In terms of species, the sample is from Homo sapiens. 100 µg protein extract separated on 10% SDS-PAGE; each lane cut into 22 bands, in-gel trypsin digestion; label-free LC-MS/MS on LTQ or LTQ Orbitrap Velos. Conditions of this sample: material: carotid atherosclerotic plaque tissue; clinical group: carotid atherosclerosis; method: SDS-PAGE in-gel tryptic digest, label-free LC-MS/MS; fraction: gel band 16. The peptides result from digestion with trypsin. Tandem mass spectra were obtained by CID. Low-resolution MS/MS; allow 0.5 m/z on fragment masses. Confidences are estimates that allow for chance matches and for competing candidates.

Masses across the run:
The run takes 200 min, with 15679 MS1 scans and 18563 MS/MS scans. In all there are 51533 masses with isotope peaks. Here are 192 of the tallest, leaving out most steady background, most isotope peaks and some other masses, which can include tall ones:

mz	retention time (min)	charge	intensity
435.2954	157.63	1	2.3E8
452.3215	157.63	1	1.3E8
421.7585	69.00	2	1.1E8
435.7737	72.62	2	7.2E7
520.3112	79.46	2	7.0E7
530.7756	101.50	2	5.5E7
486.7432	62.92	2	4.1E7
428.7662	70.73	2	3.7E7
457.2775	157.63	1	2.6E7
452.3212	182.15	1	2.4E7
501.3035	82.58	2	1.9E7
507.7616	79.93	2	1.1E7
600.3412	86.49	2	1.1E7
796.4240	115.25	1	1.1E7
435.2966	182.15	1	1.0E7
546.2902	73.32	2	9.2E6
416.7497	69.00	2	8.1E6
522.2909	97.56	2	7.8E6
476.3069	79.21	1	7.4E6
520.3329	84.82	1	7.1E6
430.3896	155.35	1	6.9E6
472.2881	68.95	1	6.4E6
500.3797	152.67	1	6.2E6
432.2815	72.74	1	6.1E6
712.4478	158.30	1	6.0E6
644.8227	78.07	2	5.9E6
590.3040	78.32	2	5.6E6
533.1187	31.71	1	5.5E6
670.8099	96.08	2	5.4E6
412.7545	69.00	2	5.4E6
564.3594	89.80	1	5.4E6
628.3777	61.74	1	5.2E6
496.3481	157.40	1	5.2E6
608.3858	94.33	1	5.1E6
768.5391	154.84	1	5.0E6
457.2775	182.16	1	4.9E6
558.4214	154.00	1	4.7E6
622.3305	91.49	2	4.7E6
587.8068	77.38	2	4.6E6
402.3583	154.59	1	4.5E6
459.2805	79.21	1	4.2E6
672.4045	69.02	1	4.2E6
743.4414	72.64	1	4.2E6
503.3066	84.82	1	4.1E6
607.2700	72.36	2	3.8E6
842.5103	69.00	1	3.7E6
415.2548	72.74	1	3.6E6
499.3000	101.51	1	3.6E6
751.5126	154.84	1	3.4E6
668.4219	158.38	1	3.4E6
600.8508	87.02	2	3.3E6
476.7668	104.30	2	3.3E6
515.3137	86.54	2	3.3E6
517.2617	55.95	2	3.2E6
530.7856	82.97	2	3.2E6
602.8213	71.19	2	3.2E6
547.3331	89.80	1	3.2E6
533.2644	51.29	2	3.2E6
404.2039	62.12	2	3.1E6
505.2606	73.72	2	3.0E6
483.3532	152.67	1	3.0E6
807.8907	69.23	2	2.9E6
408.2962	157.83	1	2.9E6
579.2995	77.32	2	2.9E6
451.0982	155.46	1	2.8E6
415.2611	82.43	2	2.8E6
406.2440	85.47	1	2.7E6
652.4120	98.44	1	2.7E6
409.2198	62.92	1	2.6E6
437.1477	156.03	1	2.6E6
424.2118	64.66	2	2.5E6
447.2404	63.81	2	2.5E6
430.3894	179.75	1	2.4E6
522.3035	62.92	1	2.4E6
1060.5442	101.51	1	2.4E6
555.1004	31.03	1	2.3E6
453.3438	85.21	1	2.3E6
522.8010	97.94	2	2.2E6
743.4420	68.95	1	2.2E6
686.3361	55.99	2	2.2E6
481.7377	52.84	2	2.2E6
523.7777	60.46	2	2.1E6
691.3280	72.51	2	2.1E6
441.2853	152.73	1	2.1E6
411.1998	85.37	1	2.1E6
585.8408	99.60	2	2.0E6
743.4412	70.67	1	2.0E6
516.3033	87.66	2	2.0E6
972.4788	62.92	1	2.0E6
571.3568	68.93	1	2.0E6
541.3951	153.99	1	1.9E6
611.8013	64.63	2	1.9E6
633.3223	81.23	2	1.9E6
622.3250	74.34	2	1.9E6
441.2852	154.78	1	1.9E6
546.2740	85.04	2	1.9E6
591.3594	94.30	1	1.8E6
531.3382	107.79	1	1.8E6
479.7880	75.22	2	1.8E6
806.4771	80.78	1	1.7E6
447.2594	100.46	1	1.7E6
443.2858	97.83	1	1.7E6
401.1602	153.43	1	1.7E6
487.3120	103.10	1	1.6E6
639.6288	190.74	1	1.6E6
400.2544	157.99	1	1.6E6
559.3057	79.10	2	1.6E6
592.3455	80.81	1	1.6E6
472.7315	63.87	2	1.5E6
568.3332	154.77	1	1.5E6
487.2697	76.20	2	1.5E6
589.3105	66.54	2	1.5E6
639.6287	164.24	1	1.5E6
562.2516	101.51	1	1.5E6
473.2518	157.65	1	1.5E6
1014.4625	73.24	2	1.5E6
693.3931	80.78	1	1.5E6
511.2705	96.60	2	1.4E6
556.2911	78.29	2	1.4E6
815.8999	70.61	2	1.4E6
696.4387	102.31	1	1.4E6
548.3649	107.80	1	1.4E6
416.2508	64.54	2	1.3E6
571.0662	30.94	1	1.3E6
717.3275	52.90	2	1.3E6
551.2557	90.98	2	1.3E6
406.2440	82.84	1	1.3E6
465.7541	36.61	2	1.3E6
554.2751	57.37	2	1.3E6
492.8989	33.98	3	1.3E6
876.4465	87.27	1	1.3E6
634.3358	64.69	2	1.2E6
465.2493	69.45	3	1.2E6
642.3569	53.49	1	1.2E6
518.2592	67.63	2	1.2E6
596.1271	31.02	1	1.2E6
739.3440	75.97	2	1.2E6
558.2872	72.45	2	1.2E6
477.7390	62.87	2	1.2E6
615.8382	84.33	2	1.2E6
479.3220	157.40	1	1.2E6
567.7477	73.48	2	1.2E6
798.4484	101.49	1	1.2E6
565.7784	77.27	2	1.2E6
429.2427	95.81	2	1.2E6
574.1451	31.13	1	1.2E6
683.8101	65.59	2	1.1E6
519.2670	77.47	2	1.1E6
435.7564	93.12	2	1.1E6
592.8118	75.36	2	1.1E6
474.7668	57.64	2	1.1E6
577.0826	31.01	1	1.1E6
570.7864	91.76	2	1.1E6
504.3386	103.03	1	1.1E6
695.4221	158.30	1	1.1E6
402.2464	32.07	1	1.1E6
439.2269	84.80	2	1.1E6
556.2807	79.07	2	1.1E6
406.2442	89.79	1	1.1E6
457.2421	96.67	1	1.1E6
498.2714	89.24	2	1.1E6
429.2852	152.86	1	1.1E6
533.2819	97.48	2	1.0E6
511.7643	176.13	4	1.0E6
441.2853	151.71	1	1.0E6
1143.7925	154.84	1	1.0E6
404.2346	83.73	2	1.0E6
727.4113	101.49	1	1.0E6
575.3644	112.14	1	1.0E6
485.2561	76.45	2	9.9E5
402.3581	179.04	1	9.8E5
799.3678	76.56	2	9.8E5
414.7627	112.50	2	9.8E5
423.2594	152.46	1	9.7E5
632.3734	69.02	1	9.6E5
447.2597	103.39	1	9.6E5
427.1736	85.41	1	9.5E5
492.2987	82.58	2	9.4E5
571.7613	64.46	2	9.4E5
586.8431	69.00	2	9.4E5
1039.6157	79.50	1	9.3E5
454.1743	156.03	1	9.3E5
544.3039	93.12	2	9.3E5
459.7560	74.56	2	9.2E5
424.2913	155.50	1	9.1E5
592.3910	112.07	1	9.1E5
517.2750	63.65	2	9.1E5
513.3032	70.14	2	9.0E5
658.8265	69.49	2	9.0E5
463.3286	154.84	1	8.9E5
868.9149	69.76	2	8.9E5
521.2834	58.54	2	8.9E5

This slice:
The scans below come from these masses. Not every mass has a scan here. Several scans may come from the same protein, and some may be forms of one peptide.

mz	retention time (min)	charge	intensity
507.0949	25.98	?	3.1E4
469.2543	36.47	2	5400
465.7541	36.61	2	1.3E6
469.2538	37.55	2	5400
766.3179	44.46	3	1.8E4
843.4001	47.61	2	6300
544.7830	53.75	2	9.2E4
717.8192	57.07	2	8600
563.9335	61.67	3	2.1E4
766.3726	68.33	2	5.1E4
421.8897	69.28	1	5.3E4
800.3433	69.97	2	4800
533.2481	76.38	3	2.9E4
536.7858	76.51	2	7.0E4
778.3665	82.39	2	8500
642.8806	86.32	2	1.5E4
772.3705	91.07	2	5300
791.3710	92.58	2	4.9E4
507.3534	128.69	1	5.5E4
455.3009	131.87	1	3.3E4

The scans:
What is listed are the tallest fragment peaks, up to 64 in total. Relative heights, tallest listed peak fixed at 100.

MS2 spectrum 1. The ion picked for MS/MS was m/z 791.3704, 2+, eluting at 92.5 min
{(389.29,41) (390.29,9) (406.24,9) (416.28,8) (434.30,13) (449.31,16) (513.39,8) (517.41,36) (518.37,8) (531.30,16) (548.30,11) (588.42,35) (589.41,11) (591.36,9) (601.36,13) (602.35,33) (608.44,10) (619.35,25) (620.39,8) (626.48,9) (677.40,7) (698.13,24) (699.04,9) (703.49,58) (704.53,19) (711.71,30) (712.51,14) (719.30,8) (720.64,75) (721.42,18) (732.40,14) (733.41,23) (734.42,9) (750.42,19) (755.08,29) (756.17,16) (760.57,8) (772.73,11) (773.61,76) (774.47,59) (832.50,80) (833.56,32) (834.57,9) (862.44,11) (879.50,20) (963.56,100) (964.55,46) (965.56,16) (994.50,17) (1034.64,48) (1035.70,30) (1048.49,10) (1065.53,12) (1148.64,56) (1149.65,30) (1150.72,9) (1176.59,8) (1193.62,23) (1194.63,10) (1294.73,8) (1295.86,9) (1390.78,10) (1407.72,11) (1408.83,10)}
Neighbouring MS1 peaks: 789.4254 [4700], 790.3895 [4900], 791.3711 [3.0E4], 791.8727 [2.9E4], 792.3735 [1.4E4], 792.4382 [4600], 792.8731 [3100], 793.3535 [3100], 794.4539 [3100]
Leading candidate: AASGFNAMEDAQTLR
ID confidence: 0.99
Annotation: y8 at 963.56 | y7 at 832.50 | y13²⁺ at 720.64 | y6 at 703.49 | y10 at 1148.64 | y9 at 1034.64 | y8 M+1 at 964.55 | y3 at 389.29 | y4 at 517.41 | y5 at 588.42 | b7-NH3 at 602.35 | y7 M+1 at 833.56 | y9 M+1 at 1035.70 | y10 M+1 at 1149.65 | b7 at 619.35 | b8-NH3 at 733.41 | b12 at 1193.62 | b9 at 879.50 | y6 M+1 at 704.53 | b8 at 750.42 | b10 at 994.50 | b6-NH3 at 531.30 | b8-H2O at 732.40 | b7-H2O at 601.36 | b5 at 434.30 | b11 at 1065.53 | y5 M+1 at 589.41 | b6 at 548.30 | b14 at 1407.72 | b9-NH3 at 862.44 | b12 M+1 at 1194.63 | b14-NH3 at 1390.78 | b14 M+1 at 1408.83 | b11-NH3 at 1048.49 | a5 at 406.24 | a7 at 591.36 | b8-NH3 M+1 at 734.42 | y3 M+1 at 390.29 | b7 M+1 at 620.39 | b5-H2O at 416.28 | b13 at 1294.73 | b12-NH3 at 1176.59 | y4 M+1 at 518.37

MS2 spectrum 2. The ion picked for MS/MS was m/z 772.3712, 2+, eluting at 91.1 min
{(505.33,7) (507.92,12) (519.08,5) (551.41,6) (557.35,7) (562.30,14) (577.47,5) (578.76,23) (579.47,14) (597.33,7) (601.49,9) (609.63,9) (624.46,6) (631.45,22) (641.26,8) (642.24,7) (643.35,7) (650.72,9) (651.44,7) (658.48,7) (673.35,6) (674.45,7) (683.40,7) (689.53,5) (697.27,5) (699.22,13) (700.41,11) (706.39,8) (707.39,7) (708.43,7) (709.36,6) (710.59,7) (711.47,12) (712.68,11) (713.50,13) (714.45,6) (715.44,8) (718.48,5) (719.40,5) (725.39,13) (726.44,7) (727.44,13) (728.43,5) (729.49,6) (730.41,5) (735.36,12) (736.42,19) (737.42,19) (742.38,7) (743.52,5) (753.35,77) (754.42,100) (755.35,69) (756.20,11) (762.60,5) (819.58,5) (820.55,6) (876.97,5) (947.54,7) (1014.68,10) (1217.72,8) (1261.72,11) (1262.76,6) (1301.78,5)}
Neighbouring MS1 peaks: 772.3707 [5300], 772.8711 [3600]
Leading candidate: LM(+15.99)TTNEIQSNIYT
ID confidence: 0.90
Annotation: y6 at 725.39 | b11 at 1261.72 | b6 at 706.39 | b8 at 947.54 | y5 at 597.33 | y6 M+1 at 726.44 | b11 M+1 at 1262.76 | y7-H2O at 820.55 | b7 at 819.58

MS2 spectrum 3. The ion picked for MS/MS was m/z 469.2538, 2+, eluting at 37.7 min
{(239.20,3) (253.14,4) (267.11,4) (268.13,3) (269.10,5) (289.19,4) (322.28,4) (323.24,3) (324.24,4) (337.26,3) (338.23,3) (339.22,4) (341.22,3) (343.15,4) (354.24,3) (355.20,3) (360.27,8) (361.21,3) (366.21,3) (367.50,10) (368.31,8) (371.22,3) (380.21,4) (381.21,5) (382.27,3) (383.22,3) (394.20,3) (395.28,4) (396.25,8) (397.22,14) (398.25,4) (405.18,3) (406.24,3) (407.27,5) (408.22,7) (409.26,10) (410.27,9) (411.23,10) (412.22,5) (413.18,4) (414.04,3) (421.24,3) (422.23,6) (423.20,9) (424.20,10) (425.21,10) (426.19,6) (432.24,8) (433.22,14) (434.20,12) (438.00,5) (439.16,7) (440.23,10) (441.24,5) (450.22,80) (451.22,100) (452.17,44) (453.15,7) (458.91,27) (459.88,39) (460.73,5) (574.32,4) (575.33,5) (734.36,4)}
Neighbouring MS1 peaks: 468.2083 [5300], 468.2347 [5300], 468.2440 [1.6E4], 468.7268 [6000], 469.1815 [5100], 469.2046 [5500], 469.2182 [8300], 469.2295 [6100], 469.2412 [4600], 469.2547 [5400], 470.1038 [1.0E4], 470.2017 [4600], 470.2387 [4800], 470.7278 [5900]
Leading candidate: none found

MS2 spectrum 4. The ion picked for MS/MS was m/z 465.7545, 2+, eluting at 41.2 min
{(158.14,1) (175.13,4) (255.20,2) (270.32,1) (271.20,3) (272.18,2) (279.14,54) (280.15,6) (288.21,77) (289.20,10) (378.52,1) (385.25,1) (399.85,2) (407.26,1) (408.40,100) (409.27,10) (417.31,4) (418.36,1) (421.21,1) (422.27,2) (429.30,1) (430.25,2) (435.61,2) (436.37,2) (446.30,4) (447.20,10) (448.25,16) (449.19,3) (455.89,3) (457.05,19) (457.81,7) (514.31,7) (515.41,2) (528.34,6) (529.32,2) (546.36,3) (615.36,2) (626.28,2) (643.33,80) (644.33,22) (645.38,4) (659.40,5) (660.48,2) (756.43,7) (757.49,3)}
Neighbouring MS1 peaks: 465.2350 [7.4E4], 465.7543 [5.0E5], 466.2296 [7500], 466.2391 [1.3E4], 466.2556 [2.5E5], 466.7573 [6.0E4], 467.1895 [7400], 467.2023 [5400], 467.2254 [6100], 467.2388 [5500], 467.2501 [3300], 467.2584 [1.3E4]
Leading candidate: DRIEEIR
ID confidence: 0.90
Annotation: y6²⁺ at 408.40 | b5 at 643.33 | y2 at 288.21 | b5 M+1 at 644.33 | parent-H2O²⁺ at 457.05 | b4 at 514.31 | b6 at 756.43 | y4-H2O at 528.34 | y5 at 659.40 | y3 at 417.31 | y1 at 175.13 | y2-NH3 at 271.20 | b6 M+1 at 757.49 | y4 at 546.36 | a5 at 615.36 | y5 M+1 at 660.48 | b4 M+1 at 515.41 | y3 M+1 at 418.36

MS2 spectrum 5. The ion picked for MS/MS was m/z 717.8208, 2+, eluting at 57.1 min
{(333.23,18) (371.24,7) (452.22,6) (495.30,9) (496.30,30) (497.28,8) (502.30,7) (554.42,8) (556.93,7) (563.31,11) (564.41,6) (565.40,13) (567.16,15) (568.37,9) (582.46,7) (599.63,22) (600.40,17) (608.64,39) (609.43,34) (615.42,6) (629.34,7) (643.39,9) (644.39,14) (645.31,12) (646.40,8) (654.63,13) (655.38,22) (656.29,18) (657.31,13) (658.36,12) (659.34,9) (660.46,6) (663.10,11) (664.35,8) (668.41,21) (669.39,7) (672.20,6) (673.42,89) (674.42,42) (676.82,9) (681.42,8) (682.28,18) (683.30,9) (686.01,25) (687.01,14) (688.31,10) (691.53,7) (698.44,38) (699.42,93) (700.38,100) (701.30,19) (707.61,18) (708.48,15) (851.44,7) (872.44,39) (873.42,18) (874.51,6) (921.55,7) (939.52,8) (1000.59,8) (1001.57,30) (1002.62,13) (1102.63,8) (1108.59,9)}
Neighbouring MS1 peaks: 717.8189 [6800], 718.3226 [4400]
Leading candidate: FASQQ(+0.98)GM(+15.99)TAYGTR
ID confidence: 0.75
Next best: FASQ(+0.98)QGM(+15.99)TAYGTR, probability 0.20
The doubt is over which residue is modified.
Annotation (first sequence): y8 at 872.44 | y11²⁺ at 608.64 | y4 at 496.30 | y9 at 1001.57 | y6 at 668.41 | y3 at 333.23 | y8 M+1 at 873.42 | y12²⁺ at 644.39 | y9 M+1 at 1002.62 | y10²⁺ at 565.40 | b5 at 563.31 | y4 M+1 at 497.28 | b9 at 939.52 | b10 at 1102.63 | b9-H2O at 921.55 | y6 M+1 at 669.39 | b8-NH3 at 851.44

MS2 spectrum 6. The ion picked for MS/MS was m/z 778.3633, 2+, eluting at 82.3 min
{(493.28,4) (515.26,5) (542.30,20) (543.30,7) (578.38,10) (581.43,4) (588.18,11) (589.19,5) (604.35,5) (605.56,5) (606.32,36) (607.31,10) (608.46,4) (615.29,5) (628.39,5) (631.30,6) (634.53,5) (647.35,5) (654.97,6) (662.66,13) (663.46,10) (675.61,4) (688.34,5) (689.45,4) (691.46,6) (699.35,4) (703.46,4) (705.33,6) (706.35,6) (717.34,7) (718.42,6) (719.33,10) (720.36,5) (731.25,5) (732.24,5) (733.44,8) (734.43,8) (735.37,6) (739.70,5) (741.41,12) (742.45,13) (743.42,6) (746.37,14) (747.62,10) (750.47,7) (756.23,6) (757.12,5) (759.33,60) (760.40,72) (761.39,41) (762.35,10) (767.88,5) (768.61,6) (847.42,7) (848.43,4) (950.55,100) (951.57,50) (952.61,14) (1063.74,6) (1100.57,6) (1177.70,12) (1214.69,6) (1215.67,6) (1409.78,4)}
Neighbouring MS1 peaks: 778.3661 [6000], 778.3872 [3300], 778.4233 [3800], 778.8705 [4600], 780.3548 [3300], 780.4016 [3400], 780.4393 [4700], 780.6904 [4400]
Leading candidate: AC(+57.02)M(+15.99)GGLPSNAYSAIK
ID confidence: 0.99
Annotation: y9 at 950.55 | y9 M+1 at 951.57 | b6 at 606.32 | y12 at 1177.70 | b6-H2O at 588.18 | b6 M+1 at 607.31 | a6 at 578.38 | y10 at 1063.74 | b6-H2O M+1 at 589.19 | b5 at 493.28 | b7 at 703.46 | b14 at 1409.78 | y5 at 581.43

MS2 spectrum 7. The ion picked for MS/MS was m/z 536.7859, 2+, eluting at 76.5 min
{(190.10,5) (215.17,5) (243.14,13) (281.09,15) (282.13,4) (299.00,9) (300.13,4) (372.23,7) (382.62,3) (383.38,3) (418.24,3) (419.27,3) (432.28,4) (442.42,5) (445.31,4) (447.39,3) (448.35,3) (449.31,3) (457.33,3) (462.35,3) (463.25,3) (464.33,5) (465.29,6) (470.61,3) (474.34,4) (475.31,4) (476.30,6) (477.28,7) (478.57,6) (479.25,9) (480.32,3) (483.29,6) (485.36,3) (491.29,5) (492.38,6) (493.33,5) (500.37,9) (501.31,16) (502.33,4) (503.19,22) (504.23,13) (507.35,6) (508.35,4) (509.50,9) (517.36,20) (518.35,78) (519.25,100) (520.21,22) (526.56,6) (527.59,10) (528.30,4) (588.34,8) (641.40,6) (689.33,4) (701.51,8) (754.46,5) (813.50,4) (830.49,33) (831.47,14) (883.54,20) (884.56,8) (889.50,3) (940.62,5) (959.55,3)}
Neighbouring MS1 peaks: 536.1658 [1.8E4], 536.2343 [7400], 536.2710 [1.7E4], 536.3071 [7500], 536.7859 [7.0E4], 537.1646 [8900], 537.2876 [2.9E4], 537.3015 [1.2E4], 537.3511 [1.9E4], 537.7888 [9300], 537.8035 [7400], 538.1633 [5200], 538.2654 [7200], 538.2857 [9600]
Leading candidate: IEEIRLEGN
ID confidence: 0.99
Annotation: y7 at 830.49 | b7 at 883.54 | y7 M+1 at 831.47 | b2 at 243.14 | parent-H2O²⁺ at 527.59 | y6 at 701.51 | y5 at 588.34 | b7 M+1 at 884.56 | b3 at 372.23 | b5 at 641.40 | a2 at 215.17 | b6 at 754.46 | b8 at 940.62 | y2 at 190.10 | y4 at 432.28 | y7-NH3 at 813.50 | y8 at 959.55 | b4 at 485.36 | a4 at 457.33

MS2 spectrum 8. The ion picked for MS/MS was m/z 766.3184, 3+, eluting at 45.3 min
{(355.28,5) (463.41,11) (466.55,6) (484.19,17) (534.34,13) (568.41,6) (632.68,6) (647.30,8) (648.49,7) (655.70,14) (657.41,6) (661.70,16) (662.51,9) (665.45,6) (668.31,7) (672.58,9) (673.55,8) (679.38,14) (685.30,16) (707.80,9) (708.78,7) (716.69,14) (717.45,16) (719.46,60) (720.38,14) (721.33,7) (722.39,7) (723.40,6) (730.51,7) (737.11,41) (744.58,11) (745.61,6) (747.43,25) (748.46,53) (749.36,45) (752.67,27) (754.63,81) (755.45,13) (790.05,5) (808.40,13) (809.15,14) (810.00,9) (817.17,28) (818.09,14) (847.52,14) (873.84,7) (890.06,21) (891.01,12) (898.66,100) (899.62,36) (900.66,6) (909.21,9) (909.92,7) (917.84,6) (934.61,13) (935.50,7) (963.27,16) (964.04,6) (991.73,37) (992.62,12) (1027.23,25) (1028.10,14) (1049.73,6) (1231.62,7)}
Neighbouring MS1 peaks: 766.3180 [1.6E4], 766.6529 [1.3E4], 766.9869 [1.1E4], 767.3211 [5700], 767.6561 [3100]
Leading candidate: EDAGEYEC(+57.02)HASNSQGQASASAK
ID confidence: 0.99
Annotation: y17²⁺ at 898.66 | y8 at 719.46 | y19²⁺ at 991.73 | y16²⁺ at 817.17 | y15²⁺ at 752.67 | y20²⁺ at 1027.23 | b5-H2O at 484.19 | y20³⁺ at 685.30 | y18²⁺ at 963.27 | y8 M+1 at 720.38 | y9 at 847.52 | y10 at 934.61 | y6 at 534.34 | y5 at 463.41 | y14²⁺ at 672.58 | b6-H2O at 647.30 | y10 M+1 at 935.50 | b17²⁺ at 917.84 | y12²⁺ at 568.41 | b14²⁺ at 790.05

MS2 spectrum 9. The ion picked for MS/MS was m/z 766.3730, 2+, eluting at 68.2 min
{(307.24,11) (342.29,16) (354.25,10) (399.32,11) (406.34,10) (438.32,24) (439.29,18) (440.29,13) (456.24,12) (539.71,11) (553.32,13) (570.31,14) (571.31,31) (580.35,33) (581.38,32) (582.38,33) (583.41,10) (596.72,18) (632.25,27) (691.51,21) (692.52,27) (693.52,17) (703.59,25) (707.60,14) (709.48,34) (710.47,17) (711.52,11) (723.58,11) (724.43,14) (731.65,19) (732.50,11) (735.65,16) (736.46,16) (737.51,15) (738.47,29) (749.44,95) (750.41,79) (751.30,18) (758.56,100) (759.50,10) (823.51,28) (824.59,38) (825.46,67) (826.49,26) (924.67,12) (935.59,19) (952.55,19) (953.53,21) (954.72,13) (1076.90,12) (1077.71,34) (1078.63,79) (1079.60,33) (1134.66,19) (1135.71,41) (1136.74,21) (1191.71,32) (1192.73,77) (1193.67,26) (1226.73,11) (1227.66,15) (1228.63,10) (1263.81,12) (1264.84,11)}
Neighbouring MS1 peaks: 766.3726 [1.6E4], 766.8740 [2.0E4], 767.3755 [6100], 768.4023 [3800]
Leading candidate: AGAAAGGPGVSGVC(+71.04)VC(+57.02)K
ID confidence: 0.40
Annotation: b10 at 709.48 | y4 at 580.35 | y7 at 823.51 | b7-H2O at 438.32 | b10-H2O at 691.51 | b13 at 952.55 | b10 M+1 at 710.47 | y6 at 736.46 | b5 at 342.29 | b8 at 553.32 | b7 at 456.24 | b6 at 399.32 | y2 at 307.24 | y3 at 406.34

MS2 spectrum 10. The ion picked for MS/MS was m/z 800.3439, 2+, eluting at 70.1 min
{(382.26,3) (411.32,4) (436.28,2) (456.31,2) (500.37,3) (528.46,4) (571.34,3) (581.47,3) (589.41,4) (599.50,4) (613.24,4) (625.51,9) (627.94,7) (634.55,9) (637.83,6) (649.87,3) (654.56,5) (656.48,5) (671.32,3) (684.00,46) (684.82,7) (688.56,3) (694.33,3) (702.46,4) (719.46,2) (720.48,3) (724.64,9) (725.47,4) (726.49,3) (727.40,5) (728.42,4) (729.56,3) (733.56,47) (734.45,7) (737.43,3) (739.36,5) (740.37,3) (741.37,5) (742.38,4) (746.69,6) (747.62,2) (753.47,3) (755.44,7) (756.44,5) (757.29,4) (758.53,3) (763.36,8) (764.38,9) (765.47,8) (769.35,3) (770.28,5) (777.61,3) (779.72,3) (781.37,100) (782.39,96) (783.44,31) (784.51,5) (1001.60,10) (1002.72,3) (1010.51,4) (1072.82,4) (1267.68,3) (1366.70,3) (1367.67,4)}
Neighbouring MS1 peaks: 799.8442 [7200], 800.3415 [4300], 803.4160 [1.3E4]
Leading candidate: none found

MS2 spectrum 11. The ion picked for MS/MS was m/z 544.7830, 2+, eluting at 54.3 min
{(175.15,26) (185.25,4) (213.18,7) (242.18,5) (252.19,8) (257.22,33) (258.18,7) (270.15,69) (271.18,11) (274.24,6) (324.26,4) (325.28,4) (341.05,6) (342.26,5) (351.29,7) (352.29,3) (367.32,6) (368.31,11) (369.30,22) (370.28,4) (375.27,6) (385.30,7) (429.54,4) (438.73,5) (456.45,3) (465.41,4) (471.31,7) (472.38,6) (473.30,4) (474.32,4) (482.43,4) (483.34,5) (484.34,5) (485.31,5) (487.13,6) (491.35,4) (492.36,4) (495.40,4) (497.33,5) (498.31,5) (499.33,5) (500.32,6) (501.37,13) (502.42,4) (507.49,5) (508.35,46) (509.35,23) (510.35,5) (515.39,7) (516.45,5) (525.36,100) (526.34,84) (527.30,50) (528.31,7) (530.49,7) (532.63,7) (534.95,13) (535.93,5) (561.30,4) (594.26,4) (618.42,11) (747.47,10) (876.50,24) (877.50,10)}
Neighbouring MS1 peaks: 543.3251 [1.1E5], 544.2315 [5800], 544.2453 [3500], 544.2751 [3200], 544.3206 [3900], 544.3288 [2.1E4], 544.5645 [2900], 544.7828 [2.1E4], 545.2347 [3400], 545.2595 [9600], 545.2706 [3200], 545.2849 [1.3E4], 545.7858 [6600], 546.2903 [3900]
Leading candidate: VLEEGSVEAR
ID confidence: 0.90
Annotation: y1 at 175.15 | y8 at 876.50 | y6 at 618.42 | y8 M+1 at 877.50 | y7 at 747.47 | b4 at 471.31 | b2 at 213.18 | y3 at 375.27 | a5 at 500.32 | b3-H2O at 324.26 | a2 at 185.25 | y4 at 474.32 | y5 at 561.30

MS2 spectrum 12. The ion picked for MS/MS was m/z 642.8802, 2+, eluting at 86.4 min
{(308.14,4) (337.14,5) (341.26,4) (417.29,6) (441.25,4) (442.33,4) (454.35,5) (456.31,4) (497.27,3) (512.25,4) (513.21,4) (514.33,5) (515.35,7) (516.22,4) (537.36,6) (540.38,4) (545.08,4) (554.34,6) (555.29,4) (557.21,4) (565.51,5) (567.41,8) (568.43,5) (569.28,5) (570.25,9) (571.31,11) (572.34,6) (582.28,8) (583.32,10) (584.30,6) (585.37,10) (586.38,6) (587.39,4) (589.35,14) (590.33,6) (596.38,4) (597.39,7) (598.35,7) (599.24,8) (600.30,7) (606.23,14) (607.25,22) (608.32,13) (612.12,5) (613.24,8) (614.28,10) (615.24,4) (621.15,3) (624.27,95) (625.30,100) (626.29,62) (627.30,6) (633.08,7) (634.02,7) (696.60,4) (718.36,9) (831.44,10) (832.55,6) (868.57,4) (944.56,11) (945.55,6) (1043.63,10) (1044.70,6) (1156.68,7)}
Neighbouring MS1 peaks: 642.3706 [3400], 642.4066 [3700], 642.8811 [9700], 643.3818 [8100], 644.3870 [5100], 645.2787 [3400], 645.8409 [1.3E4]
Leading candidate: unknown

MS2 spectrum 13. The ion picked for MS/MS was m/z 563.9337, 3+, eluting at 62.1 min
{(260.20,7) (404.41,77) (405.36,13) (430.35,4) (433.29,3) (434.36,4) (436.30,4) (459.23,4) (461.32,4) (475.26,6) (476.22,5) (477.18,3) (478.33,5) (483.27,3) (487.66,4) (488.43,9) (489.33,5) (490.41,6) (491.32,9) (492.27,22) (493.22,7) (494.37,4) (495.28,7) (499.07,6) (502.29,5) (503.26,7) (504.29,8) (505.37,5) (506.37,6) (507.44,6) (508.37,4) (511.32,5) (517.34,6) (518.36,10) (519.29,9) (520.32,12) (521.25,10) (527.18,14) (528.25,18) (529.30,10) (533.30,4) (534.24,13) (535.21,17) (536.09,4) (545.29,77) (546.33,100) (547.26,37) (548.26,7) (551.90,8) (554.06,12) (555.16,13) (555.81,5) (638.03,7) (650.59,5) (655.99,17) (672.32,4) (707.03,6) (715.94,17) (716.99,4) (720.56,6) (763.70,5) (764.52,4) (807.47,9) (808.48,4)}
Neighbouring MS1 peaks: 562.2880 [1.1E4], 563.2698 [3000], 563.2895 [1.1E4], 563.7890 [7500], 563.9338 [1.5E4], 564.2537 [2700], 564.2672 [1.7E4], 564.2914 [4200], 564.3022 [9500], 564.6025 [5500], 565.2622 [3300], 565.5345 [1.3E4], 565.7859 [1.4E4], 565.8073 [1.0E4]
Leading candidate: YSQ(+0.98)KEDKYEEEIK
ID confidence: 0.70
Annotation: y10²⁺ at 655.99 | b11²⁺ at 715.94 | y8²⁺ at 527.18 | y4 at 518.36 | y2 at 260.20

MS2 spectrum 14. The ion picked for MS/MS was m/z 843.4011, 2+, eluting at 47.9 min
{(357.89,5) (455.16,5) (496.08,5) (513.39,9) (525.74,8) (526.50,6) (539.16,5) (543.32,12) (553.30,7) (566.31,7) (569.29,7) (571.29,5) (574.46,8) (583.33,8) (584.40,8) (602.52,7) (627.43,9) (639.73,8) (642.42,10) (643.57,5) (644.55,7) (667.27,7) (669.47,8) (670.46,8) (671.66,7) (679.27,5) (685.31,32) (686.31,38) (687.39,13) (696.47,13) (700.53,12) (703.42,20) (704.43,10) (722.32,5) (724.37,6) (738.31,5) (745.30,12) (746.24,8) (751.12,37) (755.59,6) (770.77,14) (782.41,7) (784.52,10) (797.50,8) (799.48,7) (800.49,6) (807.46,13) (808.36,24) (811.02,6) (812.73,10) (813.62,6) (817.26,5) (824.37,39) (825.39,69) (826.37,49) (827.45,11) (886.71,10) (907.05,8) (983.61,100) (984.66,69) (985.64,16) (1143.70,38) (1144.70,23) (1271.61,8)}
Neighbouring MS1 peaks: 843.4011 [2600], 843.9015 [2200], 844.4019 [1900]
Leading candidate: ANTGAQC(+57.02)PPSQQEGLK
ID confidence: 0.99
Annotation: y9 at 983.61 | y9 M+1 at 984.66 | b7-NH3 at 686.31 | y10 at 1143.70 | y14²⁺ at 751.12 | b7-H2O at 685.31 | y10 M+1 at 1144.70 | b7 at 703.42 | b7-NH3 M+1 at 687.39 | b6 at 543.32 | y13²⁺ at 700.53 | b7 M+1 at 704.43 | y8 at 886.71 | y11-H2O²⁺ at 627.43 | y5 at 574.46 | b8-H2O at 782.41 | b8 at 800.49

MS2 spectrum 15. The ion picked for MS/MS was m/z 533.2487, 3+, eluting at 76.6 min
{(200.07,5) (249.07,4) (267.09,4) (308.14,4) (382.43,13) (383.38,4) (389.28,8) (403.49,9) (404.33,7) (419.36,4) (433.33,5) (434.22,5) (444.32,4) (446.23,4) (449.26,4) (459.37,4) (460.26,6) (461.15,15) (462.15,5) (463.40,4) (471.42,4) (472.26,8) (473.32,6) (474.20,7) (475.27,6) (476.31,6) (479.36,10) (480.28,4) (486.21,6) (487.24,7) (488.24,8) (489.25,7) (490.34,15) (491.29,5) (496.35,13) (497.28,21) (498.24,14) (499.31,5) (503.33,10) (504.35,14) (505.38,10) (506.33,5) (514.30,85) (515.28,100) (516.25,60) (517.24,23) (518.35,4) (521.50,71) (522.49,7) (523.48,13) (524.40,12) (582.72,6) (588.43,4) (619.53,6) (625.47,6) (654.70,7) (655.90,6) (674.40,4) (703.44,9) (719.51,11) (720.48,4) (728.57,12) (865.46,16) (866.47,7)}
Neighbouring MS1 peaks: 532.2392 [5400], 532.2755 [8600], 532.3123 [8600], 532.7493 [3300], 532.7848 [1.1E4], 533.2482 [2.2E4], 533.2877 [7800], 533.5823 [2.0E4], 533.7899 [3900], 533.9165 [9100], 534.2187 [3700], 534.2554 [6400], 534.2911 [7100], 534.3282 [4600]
Relative to scan 1, this peptide measures about 16.00 Da heavier. The peaks in common include that scan's y3, y5 and y6. Shifted by that mass, divided by the ion's charge: scan 1's y13²⁺ to 728.57.
Leading candidate: AASGFNAM(+15.99)EDAQTLR
ID confidence: 0.98
Annotation: y8²⁺ at 490.34 | y13²⁺ at 728.57 | y13-H2O²⁺ at 719.51 | y6 at 703.44 | y3 at 389.28 | y5 at 588.43

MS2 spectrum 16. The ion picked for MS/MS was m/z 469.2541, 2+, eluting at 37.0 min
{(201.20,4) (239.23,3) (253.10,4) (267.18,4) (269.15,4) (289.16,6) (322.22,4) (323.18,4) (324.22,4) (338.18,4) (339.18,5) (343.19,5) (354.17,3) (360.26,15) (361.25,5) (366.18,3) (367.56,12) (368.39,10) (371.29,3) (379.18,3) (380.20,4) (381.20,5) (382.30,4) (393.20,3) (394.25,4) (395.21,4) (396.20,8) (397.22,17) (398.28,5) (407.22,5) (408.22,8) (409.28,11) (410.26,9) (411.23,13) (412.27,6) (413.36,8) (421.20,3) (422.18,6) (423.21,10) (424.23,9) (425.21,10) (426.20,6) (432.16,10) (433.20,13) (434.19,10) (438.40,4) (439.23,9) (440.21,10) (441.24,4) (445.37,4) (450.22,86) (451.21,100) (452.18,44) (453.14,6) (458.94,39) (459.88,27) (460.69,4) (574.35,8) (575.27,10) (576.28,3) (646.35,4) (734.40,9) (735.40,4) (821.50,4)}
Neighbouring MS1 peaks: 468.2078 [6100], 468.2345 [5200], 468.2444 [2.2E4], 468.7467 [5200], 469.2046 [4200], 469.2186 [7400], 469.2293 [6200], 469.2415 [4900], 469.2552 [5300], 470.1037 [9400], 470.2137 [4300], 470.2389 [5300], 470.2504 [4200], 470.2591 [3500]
Leading candidate: unknown

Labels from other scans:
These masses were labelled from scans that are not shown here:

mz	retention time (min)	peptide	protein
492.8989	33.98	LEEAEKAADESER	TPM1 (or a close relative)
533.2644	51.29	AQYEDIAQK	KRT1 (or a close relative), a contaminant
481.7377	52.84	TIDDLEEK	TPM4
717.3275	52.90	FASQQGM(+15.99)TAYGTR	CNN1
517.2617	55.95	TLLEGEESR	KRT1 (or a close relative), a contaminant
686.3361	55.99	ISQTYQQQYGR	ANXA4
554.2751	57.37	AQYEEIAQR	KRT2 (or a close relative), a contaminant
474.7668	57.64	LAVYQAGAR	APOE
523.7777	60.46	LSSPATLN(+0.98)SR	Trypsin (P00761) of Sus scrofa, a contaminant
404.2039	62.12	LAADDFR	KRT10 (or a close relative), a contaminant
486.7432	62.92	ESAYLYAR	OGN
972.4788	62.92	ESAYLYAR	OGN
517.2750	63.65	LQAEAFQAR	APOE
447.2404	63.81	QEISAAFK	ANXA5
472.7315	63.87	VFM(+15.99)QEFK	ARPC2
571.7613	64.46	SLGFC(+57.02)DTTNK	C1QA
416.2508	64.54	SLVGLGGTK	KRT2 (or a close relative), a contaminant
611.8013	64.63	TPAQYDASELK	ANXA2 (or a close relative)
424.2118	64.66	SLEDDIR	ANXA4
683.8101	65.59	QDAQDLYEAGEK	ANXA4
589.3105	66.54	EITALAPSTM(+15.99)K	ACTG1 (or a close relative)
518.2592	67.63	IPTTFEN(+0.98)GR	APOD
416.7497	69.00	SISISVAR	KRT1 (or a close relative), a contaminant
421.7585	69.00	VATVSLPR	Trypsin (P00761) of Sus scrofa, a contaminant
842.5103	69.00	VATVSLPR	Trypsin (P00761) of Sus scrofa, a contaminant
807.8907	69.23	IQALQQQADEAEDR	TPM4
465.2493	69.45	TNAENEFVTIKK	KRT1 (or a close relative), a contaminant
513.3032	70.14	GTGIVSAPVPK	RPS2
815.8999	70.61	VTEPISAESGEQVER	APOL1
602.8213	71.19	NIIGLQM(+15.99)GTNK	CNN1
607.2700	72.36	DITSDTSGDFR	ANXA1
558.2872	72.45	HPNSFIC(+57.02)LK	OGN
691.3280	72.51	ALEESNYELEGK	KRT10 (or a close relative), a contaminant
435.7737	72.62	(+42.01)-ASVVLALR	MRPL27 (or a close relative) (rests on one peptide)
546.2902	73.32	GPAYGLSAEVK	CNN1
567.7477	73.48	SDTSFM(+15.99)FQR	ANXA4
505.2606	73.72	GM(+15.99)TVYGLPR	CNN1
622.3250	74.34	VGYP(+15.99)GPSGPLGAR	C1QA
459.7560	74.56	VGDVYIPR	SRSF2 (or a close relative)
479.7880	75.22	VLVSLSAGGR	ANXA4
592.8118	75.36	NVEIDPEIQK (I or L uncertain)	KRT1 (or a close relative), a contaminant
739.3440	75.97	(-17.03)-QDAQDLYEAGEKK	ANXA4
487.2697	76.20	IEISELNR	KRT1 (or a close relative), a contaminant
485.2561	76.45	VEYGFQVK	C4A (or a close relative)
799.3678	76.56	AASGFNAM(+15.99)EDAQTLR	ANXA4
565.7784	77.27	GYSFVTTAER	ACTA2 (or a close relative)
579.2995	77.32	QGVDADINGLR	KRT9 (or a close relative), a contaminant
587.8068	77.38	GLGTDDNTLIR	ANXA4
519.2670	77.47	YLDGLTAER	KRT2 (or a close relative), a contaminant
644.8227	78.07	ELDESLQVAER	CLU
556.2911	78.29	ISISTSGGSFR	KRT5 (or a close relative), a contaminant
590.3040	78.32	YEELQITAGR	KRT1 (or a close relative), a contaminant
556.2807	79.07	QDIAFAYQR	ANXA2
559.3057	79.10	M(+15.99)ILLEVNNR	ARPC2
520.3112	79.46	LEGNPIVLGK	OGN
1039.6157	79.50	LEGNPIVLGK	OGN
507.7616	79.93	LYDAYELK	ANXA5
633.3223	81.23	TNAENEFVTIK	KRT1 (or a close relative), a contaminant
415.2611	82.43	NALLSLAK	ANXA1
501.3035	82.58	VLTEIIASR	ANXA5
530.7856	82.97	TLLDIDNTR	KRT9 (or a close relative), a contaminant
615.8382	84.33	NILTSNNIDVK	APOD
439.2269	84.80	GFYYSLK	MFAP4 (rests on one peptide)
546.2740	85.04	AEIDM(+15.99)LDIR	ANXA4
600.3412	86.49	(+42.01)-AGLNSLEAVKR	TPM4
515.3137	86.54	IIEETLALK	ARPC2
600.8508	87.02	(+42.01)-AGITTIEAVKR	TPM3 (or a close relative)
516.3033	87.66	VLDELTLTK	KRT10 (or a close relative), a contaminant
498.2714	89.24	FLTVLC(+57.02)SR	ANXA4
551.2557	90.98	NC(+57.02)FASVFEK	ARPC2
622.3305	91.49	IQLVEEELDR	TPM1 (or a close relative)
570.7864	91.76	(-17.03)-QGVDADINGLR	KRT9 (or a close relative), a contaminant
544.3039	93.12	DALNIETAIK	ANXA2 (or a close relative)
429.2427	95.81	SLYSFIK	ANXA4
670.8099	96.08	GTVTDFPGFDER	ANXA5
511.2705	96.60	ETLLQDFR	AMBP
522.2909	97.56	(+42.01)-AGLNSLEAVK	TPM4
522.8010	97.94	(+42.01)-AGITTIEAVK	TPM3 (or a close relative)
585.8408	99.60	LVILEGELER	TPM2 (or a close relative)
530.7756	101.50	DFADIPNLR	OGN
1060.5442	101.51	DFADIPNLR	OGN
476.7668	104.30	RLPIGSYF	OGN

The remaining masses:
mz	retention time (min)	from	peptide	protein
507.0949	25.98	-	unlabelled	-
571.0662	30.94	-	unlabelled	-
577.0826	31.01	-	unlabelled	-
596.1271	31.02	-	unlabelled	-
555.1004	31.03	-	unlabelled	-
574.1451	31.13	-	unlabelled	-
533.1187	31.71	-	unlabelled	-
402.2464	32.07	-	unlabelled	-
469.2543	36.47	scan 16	unlabelled	-
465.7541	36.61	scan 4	DRIEEIR	OGN (or a close relative)
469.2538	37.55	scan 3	unlabelled	-
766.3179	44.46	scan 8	EDAGEYEC(+57.02)HASNSQGQASASAK	IGFBP7
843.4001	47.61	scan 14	ANTGAQC(+57.02)PPSQQEGLK	COL16A1
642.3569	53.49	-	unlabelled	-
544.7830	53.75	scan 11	VLEEGSVEAR	CCDC124
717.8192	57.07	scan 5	FASQQ(+0.98)GM(+15.99)TAYGTR (site uncertain)	CNN1
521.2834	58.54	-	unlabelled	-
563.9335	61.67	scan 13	YSQ(+0.98)KEDKYEEEIK (uncertain)	TPM3, if the peptide is right
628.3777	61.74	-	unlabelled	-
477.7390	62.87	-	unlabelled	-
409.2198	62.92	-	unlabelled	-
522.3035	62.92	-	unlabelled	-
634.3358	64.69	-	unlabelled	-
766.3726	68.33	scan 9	AGAAAGGPGVSGVC(+71.04)VC(+57.02)K (only a guess)	IGFBP7, if the peptide is right
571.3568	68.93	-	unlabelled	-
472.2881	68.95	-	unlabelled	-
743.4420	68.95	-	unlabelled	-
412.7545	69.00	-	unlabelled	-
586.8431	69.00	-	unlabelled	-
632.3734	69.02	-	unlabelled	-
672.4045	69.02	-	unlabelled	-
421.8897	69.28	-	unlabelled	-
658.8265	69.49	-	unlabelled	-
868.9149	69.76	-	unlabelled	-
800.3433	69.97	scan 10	unlabelled	-
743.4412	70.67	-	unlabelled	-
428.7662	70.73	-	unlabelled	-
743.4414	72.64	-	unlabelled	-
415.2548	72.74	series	likely an ethoxylated polymer, one of a series 44.026 Da apart in neutral mass	-
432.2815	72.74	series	likely an ethoxylated polymer, one of a series 44.026 Da apart in neutral mass	-
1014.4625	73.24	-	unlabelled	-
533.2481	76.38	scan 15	AASGFNAM(+15.99)EDAQTLR	ANXA4
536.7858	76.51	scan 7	IEEIRLEGN	OGN
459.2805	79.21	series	likely an ethoxylated polymer, one of a series 44.026 Da apart in neutral mass	-
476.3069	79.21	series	likely an ethoxylated polymer, one of a series 44.026 Da apart in neutral mass	-
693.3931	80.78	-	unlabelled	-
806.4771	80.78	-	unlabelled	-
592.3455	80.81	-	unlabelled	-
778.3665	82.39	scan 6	AC(+57.02)M(+15.99)GGLPSNAYSAIK	CTSF
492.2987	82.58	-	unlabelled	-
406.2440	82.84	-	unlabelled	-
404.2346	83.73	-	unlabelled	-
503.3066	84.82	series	likely an ethoxylated polymer, one of a series 44.026 Da apart in neutral mass	-
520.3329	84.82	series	likely an ethoxylated polymer, one of a series 44.026 Da apart in neutral mass	-
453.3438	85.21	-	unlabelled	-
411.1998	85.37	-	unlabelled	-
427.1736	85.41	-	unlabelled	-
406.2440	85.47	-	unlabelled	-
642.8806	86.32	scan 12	unlabelled	-
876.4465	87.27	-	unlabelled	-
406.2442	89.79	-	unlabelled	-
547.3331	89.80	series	likely an ethoxylated polymer, one of a series 44.026 Da apart in neutral mass	-
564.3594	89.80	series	likely an ethoxylated polymer, one of a series 44.026 Da apart in neutral mass	-
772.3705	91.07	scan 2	LM(+15.99)TTNEIQSNIYT	PSMG1
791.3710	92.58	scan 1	AASGFNAMEDAQTLR	ANXA4
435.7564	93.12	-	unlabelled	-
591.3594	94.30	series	likely an ethoxylated polymer, one of a series 44.026 Da apart in neutral mass	-
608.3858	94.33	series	likely an ethoxylated polymer, one of a series 44.026 Da apart in neutral mass	-
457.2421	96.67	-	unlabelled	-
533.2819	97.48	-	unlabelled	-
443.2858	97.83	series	likely an ethoxylated polymer, one of a series 44.026 Da apart in neutral mass	-
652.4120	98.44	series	likely an ethoxylated polymer, one of a series 44.026 Da apart in neutral mass	-
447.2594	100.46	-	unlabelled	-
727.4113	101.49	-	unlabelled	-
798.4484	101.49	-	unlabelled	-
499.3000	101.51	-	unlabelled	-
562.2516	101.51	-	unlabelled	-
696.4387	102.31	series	likely an ethoxylated polymer, one of a series 44.026 Da apart in neutral mass	-
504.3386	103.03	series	likely an ethoxylated polymer, one of a series 44.026 Da apart in neutral mass	-
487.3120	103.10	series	likely an ethoxylated polymer, one of a series 44.026 Da apart in neutral mass	-
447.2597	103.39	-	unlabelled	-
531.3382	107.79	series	likely an ethoxylated polymer, one of a series 44.026 Da apart in neutral mass	-
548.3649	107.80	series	likely an ethoxylated polymer, one of a series 44.026 Da apart in neutral mass	-
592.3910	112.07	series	likely an ethoxylated polymer, one of a series 44.026 Da apart in neutral mass	-
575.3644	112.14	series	likely an ethoxylated polymer, one of a series 44.026 Da apart in neutral mass	-
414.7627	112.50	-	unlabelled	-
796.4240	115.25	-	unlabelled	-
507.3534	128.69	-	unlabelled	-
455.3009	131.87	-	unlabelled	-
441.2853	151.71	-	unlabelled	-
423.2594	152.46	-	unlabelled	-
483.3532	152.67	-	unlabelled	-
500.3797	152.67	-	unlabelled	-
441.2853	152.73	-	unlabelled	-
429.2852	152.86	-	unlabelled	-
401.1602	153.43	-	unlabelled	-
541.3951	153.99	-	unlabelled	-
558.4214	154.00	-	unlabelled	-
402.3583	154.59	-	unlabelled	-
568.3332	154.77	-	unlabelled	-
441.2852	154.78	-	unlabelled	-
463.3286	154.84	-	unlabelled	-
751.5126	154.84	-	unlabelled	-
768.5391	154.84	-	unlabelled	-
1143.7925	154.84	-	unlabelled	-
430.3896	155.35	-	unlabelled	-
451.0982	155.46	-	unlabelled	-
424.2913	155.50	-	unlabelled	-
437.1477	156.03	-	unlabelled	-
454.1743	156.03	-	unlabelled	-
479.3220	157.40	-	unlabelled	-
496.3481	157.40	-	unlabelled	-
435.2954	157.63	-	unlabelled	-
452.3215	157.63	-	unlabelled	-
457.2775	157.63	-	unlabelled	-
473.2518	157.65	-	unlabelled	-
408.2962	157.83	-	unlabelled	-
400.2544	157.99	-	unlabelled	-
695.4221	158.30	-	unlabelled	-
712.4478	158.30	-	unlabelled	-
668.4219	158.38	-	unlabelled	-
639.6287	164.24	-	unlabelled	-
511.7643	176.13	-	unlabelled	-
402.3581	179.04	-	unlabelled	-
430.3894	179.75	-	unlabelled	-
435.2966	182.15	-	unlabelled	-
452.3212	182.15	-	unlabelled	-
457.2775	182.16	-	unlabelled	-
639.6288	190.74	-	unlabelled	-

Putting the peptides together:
- Scans 4 and 7: 2 peptides of Mimecan (OGN, P20774). These scans cover residues 265-275 of its 298 residues. 1 of the peptides could also come from a close relative.